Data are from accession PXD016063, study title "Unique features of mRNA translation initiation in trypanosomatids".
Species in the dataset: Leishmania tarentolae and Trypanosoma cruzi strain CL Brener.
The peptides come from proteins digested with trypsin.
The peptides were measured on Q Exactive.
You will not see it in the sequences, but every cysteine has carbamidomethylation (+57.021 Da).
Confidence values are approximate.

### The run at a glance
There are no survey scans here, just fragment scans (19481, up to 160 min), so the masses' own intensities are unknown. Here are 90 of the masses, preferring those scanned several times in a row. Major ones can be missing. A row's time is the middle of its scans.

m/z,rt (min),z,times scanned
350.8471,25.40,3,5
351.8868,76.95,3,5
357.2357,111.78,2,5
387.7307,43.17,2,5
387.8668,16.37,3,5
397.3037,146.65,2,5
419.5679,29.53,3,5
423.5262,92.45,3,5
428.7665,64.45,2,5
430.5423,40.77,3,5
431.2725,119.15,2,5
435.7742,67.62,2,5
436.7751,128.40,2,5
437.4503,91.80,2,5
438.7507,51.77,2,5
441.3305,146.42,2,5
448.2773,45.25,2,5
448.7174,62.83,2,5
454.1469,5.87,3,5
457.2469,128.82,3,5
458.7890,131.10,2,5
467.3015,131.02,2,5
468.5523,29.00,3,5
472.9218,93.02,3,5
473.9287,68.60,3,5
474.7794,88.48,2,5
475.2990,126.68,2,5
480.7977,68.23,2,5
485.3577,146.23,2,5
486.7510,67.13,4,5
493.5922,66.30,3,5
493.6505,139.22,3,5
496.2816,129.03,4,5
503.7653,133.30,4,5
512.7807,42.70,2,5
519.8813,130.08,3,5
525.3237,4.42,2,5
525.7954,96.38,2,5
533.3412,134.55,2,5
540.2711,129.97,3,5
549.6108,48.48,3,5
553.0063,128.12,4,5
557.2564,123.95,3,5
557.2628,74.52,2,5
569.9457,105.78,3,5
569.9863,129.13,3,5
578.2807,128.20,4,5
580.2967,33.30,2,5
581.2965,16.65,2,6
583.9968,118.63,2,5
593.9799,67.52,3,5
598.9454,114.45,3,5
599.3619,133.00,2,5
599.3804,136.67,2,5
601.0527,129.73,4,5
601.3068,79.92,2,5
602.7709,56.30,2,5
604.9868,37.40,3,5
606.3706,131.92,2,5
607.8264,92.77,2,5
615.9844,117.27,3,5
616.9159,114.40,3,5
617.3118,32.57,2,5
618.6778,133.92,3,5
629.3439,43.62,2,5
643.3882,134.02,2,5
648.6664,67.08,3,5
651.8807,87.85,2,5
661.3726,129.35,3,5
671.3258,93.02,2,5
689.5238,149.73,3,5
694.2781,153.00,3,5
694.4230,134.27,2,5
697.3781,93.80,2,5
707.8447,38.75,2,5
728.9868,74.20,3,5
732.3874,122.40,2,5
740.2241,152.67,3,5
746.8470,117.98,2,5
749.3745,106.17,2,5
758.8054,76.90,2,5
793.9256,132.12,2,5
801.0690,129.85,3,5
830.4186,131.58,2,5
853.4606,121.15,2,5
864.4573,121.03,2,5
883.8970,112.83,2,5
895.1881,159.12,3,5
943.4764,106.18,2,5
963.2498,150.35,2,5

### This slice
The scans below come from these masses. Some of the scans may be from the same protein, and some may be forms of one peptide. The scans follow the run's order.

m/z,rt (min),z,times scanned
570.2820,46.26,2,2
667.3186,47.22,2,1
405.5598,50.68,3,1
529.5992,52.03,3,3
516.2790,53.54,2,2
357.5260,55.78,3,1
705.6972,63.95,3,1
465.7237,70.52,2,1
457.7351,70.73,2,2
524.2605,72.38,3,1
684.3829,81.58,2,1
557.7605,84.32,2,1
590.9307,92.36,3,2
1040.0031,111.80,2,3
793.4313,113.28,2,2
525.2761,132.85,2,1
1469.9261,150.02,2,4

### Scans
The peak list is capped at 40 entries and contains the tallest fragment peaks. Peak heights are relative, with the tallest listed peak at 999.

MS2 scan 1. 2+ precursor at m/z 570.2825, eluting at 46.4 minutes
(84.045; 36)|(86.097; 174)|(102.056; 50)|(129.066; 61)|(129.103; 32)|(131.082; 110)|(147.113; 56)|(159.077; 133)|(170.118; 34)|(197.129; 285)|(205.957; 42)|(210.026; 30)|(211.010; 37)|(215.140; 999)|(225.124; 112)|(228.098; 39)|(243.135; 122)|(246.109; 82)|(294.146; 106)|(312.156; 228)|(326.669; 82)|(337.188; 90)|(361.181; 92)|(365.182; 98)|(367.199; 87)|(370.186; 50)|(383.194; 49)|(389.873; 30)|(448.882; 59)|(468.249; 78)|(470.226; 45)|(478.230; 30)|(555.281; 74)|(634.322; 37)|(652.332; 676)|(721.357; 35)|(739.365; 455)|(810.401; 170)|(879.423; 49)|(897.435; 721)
Proposed peptide: EISASPSTGYK
Est. probability: 0.99
Interpreted peaks: 84.05 (imm E-H2O), 86.10 (imm L/I), 102.06 (a1), 129.10 (y1-H2O), 131.08 (internal-SA-CO), 147.11 (y1), 159.08 (internal-SA), 215.14 (a2), 225.12 (b2-H2O), 228.10 (internal-SAS-H2O), 243.14 (b2), 246.11 (internal-SAS), 312.16 (b3-H2O), 326.67 (y6^2), 361.18 (y7-H2O^2), 367.20 (y3), 370.19 (y7^2), 383.19 (b4-H2O), 468.25 (y4), 470.23 (b5-H2O), 555.28 (y5), 634.32 (y6-H2O), 652.33 (y6), 721.36 (y7-H2O), 739.37 (y7), 810.40 (y8), 879.42 (y9-H2O), 897.44 (y9)

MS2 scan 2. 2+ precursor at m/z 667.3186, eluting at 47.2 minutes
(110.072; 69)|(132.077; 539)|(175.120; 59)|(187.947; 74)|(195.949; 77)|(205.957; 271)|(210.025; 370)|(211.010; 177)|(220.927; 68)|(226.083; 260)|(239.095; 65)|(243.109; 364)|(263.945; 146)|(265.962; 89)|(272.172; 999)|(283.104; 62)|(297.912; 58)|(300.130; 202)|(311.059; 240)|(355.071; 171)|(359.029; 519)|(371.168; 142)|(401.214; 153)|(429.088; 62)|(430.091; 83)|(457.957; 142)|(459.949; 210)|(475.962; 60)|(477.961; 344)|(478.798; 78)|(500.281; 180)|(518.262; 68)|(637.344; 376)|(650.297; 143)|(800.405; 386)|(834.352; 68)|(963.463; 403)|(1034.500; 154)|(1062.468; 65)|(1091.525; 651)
Proposed peptide: NQGAYYHVEPR
Est. probability: 0.99
Interpreted peaks: 110.07 (imm H), 175.12 (y1), 226.08 (b2-NH3), 243.11 (b2), 272.17 (y2), 283.10 (b3-NH3), 300.13 (b3), 371.17 (b4), 401.21 (y3), 500.28 (y4), 637.34 (y5), 800.41 (y6), 834.35 (b7), 963.46 (y7), 1034.50 (y8), 1062.47 (b9), 1091.53 (y9)

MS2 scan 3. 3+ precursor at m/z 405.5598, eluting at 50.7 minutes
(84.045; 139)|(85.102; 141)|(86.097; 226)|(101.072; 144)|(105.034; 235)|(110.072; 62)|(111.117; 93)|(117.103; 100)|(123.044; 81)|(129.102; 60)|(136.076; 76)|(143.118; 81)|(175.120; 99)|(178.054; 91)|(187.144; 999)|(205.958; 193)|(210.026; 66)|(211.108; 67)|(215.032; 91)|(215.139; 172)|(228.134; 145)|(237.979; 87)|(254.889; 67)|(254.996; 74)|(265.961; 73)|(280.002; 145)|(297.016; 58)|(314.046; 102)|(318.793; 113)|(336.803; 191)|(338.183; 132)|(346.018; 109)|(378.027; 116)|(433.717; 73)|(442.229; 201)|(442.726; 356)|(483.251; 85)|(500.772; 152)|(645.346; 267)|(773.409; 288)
Proposed peptide: TLVQQGHIYR
Est. probability: 0.99
Interpreted peaks: 84.05 (imm Q-NH3), 86.10 (imm L/I), 101.07 (imm Q), 110.07 (imm H), 136.08 (imm Y), 175.12 (y1), 187.14 (a2), 215.14 (b2), 228.13 (internal-VQ), 338.18 (y2), 442.73 (y7-NH3^2), 500.77 (y8^2), 645.35 (y5), 773.41 (y6)

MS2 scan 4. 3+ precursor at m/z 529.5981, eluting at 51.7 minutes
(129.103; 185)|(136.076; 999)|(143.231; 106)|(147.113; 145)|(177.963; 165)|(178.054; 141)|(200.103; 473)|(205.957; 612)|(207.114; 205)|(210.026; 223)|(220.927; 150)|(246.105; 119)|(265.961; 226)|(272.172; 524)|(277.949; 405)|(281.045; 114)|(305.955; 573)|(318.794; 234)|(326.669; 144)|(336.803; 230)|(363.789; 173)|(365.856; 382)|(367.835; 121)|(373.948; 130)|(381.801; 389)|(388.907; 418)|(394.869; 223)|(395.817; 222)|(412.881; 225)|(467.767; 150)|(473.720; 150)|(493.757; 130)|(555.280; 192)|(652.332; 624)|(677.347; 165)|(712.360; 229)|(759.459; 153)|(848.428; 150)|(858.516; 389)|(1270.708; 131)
Against scan 1, the neutral mass is about 447.22 Da heavier. Shared peaks include scan 1's y1, y5, y6 and y6^2.
Proposed peptide: YAGREISASPSTGYK
Est. probability: 0.90
Interpreted peaks: 129.10 (y1-H2O), 136.08 (imm Y), 147.11 (y1), 207.11 (a2), 326.67 (y6^2), 555.28 (y5), 652.33 (y6), 712.36 (y14^2), 848.43 (b8)

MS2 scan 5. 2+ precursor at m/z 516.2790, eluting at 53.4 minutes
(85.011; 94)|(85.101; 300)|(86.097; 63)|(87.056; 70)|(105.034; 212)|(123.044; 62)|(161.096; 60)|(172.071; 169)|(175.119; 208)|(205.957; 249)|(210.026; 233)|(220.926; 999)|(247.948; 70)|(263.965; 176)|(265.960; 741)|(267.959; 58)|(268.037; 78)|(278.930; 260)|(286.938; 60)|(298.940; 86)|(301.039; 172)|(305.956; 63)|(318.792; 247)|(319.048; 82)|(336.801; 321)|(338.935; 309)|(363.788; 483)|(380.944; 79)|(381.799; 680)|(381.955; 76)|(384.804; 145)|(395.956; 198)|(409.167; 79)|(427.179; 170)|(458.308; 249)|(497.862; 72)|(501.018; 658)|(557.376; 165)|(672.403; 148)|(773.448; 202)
Proposed peptide: NGSTDVALVR
Est. probability: 0.90
Interpreted peaks: 86.10 (imm L/I), 87.06 (a1), 172.07 (b2), 175.12 (y1), 458.31 (y4), 557.38 (y5), 672.40 (y6), 773.45 (y7)

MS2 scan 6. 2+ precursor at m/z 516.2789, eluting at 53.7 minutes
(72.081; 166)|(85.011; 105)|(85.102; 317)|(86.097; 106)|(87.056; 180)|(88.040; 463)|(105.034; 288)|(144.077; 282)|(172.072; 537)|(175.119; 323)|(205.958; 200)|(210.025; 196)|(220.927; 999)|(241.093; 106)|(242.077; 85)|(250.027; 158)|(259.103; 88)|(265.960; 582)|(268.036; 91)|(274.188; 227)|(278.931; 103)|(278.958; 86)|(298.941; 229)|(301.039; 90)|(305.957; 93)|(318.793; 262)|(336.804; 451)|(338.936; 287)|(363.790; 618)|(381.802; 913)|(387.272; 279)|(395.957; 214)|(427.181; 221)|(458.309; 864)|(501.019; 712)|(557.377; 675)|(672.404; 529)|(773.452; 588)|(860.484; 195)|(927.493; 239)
Same precursor as scan 5 and at about the same time. Shared peaks include scan 5's b2, y1, y4, y5, y6 and y7.
Proposed peptide: NGSTDVALVR
Est. probability: 0.99
Interpreted peaks: 72.08 (imm V), 86.10 (imm L/I), 87.06 (a1), 88.04 (imm D), 144.08 (a2), 172.07 (b2), 175.12 (y1), 241.09 (b3-H2O), 242.08 (b3-NH3), 259.10 (b3), 274.19 (y2), 387.27 (y3), 458.31 (y4), 557.38 (y5), 672.40 (y6), 773.45 (y7), 860.48 (y8)

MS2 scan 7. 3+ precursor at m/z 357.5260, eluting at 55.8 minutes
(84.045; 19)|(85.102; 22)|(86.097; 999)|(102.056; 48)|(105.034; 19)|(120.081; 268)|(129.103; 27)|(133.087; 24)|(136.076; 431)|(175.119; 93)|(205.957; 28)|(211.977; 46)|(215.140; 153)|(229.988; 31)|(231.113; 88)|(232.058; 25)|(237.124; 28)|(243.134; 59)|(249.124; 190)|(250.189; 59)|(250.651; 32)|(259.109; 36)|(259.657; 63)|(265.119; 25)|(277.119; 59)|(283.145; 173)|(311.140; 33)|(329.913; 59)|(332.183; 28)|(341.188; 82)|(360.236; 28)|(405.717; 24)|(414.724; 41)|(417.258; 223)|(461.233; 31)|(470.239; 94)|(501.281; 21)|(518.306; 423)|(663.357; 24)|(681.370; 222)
Proposed peptide: IEFYTGGKR
Est. probability: 0.99
Interpreted peaks: 84.05 (imm E-H2O), 86.10 (imm L/I), 102.06 (imm E), 120.08 (imm F), 136.08 (imm Y), 175.12 (y1), 215.14 (a2), 237.12 (internal-YT-CO), 243.13 (b2), 249.12 (internal-EF-CO), 250.65 (y5-H2O^2), 259.11 (internal-EF-H2O), 259.66 (y5^2), 265.12 (internal-YT), 277.12 (internal-EF), 283.15 (internal-FY-CO), 311.14 (internal-FY), 332.18 (y6-H2O^2), 341.19 (y6^2), 360.24 (y3), 405.72 (y7-H2O^2), 414.72 (y7^2), 417.26 (y4), 470.24 (y8-H2O^2), 501.28 (y5-NH3), 518.31 (y5), 663.36 (y6-H2O), 681.37 (y6)

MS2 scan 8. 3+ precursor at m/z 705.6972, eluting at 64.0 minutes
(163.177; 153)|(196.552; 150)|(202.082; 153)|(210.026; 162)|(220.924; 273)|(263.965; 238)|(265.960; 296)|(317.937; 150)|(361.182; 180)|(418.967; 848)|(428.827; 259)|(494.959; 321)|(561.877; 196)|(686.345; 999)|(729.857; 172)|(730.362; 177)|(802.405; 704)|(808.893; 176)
Proposed peptide: LANSLASSPSGTAGVPKTDGER
Est. probability: 0.60
Runners-up: none of these, 0.40
Interpreted peaks: 361.18 (y3), 686.35 (y14^2), 729.86 (y15^2), 730.36 (y15^2+i), 802.41 (y7), 808.89 (y17^2)

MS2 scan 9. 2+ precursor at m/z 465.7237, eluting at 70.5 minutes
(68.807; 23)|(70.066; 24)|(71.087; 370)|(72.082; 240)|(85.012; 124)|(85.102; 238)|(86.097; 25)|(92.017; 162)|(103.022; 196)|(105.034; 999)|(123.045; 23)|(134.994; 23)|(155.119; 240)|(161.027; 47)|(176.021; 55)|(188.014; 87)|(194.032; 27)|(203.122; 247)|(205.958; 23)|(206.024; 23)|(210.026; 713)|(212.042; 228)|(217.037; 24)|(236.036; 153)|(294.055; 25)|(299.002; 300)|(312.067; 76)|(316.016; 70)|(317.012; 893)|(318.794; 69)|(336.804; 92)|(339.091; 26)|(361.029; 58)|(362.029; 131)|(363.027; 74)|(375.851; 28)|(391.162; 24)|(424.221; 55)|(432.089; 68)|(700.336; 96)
Proposed peptide: VMFENYK
Est. probability: 0.90
Interpreted peaks: 72.08 (imm V), 203.12 (a2), 424.22 (y3), 700.34 (y5)

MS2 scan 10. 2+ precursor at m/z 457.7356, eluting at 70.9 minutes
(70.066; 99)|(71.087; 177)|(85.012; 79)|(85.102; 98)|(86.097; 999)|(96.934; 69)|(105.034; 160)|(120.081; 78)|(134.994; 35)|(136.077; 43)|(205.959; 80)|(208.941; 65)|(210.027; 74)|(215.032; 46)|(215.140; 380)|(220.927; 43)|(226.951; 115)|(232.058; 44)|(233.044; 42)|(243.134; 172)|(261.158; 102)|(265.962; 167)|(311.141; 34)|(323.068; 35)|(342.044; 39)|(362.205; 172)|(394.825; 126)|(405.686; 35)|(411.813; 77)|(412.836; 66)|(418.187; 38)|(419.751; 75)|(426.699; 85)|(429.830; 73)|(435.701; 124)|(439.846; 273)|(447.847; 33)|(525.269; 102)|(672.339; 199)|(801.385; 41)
Relative to scan 7, this peptide measures about 156.10 Da lighter. Recurring here: that scan's b2. Shifted by that mass: that scan's y4 to 261.16 (y3 here), y5 to 362.21 (y4 here), y6 to 525.27 (y5 here).
Proposed peptide: IEFYTGGK
Est. probability: 0.99
Interpreted peaks: 86.10 (imm L/I), 120.08 (imm F), 136.08 (imm Y), 215.14 (a2), 243.13 (b2), 261.16 (y3), 311.14 (internal-FY), 362.21 (y4), 525.27 (y5), 672.34 (y6), 801.39 (y7)

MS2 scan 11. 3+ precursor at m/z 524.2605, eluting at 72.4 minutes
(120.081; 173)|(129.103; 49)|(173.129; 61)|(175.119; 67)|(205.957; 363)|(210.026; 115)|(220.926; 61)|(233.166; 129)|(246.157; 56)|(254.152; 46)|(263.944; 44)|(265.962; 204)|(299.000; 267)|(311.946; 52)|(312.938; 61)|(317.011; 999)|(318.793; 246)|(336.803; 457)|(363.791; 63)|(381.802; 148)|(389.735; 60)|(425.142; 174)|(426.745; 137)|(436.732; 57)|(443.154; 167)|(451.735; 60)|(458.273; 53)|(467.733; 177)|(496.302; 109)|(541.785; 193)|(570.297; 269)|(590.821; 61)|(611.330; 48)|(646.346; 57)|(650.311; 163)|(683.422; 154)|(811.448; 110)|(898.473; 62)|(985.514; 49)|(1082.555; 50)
Proposed peptide: ASICGPSSSLDHIAR
Est. probability: 0.99
Interpreted peaks: 175.12 (y1), 246.16 (y2), 254.15 (b3-H2O), 496.30 (y4), 541.79 (y10^2), 570.30 (y11^2), 611.33 (y5), 650.31 (y12^2), 811.45 (y7), 898.47 (y8), 985.51 (y9), 1082.56 (y10)

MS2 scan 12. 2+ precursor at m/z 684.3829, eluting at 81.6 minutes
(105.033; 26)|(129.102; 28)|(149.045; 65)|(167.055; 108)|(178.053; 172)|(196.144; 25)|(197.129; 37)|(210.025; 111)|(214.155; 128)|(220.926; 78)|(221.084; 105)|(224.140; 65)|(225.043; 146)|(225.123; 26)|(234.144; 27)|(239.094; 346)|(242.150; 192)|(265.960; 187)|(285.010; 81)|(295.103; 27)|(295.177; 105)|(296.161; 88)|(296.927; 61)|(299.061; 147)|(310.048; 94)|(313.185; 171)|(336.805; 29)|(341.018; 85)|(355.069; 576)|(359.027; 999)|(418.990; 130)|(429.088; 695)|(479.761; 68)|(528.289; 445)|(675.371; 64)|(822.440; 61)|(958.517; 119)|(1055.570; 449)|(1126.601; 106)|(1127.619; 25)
Proposed peptide: QLAPPTGVLQESK
Est. probability: 0.90
Interpreted peaks: 129.10 (y1-H2O), 214.16 (a2), 224.14 (b2-H2O), 225.12 (b2-NH3), 234.14 (y2), 242.15 (b2), 295.18 (b3-H2O), 296.16 (b3-NH3), 313.19 (b3), 479.76 (y9^2), 528.29 (y10^2), 675.37 (precursor-H2O^2), 958.52 (y9), 1055.57 (y10), 1126.60 (y11)

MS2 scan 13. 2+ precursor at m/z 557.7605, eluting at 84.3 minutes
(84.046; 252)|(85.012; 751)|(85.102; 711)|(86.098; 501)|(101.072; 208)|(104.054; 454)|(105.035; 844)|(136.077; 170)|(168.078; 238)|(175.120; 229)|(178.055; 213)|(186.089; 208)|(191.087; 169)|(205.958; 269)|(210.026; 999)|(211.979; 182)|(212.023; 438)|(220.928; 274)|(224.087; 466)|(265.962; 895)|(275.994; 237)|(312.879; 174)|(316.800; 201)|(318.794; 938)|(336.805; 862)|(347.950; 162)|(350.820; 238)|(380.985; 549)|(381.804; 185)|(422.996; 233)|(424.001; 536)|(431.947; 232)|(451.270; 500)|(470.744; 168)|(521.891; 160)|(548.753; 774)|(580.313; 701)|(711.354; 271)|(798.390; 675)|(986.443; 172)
Proposed peptide: QGMSMEYLR
Est. probability: 0.90
Interpreted peaks: 84.05 (imm E-H2O), 86.10 (imm L/I), 101.07 (a1), 104.05 (imm M), 136.08 (imm Y), 168.08 (b2-H2O), 175.12 (y1), 186.09 (b2), 451.27 (y3), 548.75 (precursor-H2O^2), 580.31 (y4), 711.35 (y5), 798.39 (y6), 986.44 (y8)

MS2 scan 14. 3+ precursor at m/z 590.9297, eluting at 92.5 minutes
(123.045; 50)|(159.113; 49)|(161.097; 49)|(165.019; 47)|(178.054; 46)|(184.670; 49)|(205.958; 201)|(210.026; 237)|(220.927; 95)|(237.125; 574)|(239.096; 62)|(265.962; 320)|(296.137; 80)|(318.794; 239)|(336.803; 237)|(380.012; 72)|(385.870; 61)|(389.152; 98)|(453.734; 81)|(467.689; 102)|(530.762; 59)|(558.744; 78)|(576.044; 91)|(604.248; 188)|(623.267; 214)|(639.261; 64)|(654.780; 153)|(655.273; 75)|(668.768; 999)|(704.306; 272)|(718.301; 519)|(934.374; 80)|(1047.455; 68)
Proposed peptide: SAHDAEEGHICEVVFA
Est. probability: 0.90
Interpreted peaks: 237.13 (y2), 296.14 (b3), 389.15 (internal-CEV), 467.69 (b9^2), 604.25 (b11^2), 668.77 (b12^2), 718.30 (b13^2), 934.37 (b9), 1047.46 (b10)

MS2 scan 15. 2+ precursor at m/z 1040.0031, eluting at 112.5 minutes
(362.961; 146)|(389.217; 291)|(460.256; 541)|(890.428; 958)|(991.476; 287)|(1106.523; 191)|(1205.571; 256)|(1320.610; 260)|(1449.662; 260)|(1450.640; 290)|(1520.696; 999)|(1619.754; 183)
Proposed peptide: FLQAVAEDVDTPAYSPAER
Est. probability: 0.99
Interpreted peaks: 389.22 (b3), 460.26 (b4), 890.43 (y8), 991.48 (y9), 1106.52 (y10), 1205.57 (y11), 1320.61 (y12), 1449.66 (y13), 1520.70 (y14), 1619.75 (y15)

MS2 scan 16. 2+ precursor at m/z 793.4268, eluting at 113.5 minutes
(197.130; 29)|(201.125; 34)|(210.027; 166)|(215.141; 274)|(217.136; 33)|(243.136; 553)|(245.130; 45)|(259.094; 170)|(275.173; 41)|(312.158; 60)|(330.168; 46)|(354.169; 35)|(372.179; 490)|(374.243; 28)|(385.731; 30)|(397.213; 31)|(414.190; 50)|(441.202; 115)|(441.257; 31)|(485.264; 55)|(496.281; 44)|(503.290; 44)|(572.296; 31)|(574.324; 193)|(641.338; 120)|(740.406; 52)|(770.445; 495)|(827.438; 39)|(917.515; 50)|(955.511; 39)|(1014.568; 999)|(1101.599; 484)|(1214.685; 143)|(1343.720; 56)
Proposed peptide: IEELSPFPVAEVQK
Est. probability: 0.99
Interpreted peaks: 197.13 (internal-PV), 201.13 (internal-LS), 215.14 (a2), 217.14 (internal-PF-CO), 243.14 (b2), 245.13 (internal-PF), 259.09 (internal-EE), 275.17 (y2), 312.16 (internal-ELS-H2O), 330.17 (internal-ELS), 354.17 (b3-H2O), 372.18 (b3), 374.24 (y3), 397.21 (internal-PVAE), 485.26 (b4), 496.28 (internal-PVAEV), 503.29 (y4), 572.30 (b5), 574.32 (y5), 641.34 (internal-PFPVAE), 770.45 (y7), 917.52 (y8), 1014.57 (y9), 1101.60 (y10), 1214.69 (y11), 1343.72 (y12)

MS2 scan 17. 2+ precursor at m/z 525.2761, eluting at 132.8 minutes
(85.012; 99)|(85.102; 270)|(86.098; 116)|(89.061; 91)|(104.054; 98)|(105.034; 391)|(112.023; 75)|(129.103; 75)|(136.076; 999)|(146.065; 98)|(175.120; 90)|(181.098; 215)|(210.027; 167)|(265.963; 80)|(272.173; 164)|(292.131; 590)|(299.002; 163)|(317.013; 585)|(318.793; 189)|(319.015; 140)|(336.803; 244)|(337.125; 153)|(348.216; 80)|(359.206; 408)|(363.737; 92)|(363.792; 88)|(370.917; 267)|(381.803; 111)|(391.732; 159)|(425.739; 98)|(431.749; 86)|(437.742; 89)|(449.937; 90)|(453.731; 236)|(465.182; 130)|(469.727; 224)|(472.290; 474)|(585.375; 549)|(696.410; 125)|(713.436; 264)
Proposed peptide: [+42.0106]-MYQLLSPR
Est. probability: 0.99
Interpreted peaks: 86.10 (imm L/I), 104.05 (imm M), 136.08 (imm Y), 146.07 (a1), 175.12 (y1), 272.17 (y2), 292.13 (internal-YQ), 337.13 (b2), 348.22 (y6-H2O^2), 359.21 (y3), 465.18 (b3), 472.29 (y4), 585.38 (y5), 696.41 (y6-NH3), 713.44 (y6)

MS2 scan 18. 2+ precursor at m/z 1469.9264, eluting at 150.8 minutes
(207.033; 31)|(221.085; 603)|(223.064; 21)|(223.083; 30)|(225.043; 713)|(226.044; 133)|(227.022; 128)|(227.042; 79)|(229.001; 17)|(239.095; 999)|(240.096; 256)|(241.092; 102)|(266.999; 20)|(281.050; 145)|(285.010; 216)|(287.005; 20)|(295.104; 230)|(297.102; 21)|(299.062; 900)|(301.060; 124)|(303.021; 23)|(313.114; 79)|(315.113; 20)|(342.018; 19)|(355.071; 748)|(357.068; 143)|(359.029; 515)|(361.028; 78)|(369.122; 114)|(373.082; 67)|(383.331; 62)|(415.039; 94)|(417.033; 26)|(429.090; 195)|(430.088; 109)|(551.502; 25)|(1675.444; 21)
Proposed peptide: unassigned

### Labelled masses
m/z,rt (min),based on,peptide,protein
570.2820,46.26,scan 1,EISASPSTGYK,oxoglutarate dehydrogenase (succinyl-transferring) (Q4CTE8)
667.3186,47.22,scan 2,NQGAYYHVEPR,oxoglutarate dehydrogenase (succinyl-transferring) (Q4CTE8)
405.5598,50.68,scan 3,TLVQQGHIYR,"Pseudouridylate synthase RPUSD4, mitochondrial (Q4DM27)"
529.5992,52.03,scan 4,YAGREISASPSTGYK,oxoglutarate dehydrogenase (succinyl-transferring) (Q4CTE8)
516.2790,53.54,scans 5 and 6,NGSTDVALVR,oxoglutarate dehydrogenase (succinyl-transferring) (Q4CTE8)
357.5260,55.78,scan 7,IEFYTGGKR,oxoglutarate dehydrogenase (succinyl-transferring) (Q4CTE8)
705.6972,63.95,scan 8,LANSLASSPSGTAGVPKTDGER (uncertain),"Ribosomal protein S9 (A0A7J6Y4A6), if the peptide is right"
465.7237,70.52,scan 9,VMFENYK,Ribosomal protein S9 (A0A7J6Y4A6)
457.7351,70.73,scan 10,IEFYTGGK,oxoglutarate dehydrogenase (succinyl-transferring) (Q4CTE8)
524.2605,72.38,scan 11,ASICGPSSSLDHIAR,[acyl-carrier-protein] S-malonyltransferase (Q4DUA5)
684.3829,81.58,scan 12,QLAPPTGVLQESK,"Pseudouridylate synthase RPUSD4, mitochondrial (Q4DM27)"
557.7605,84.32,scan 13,QGMSMEYLR,[acyl-carrier-protein] S-malonyltransferase (Q4DUA5)
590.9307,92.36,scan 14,SAHDAEEGHICEVVFA,oxoglutarate dehydrogenase (succinyl-transferring) (Q4CTE8)
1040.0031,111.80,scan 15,FLQAVAEDVDTPAYSPAER,oxoglutarate dehydrogenase (succinyl-transferring) (Q4CTE8)
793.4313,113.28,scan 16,IEELSPFPVAEVQK,oxoglutarate dehydrogenase (succinyl-transferring) (Q4CTE8)
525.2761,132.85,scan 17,[+42.0106]-MYQLLSPR,Ribosomal protein S9 (A0A7J6Y4A6)
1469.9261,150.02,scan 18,unlabelled,-

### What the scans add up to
- Scans 1, 2, 4, 5, 6, 7, 10, 14, 15 and 16: 9 peptides of oxoglutarate dehydrogenase (succinyl-transferring) (Tc00.1047053510717.30, Q4CTE8, Trypanosoma cruzi). These scans cover residues 800-818, 911-934, 953-972 and 976-1006 of its 1006 residues.
- Scans 3 and 12: 2 peptides of Pseudouridylate synthase RPUSD4, mitochondrial (Tc00.1047053511577.90, Q4DM27, Trypanosoma cruzi). These scans cover residues 88-97 and 130-142 of its 407 residues.
- Scans 9 and 17: 2 peptides of Ribosomal protein S9 (ECC02_005396, A0A7J6Y4A6, Trypanosoma cruzi). These scans cover residues 70-77 and 317-323 of its 514 residues. Scan 8 may belong here too.
- Scans 11 and 13: 2 peptides of [acyl-carrier-protein] S-malonyltransferase (Tc00.1047053507011.120, Q4DUA5, Trypanosoma cruzi). These scans cover residues 15-23 and 255-269 of its 542 residues.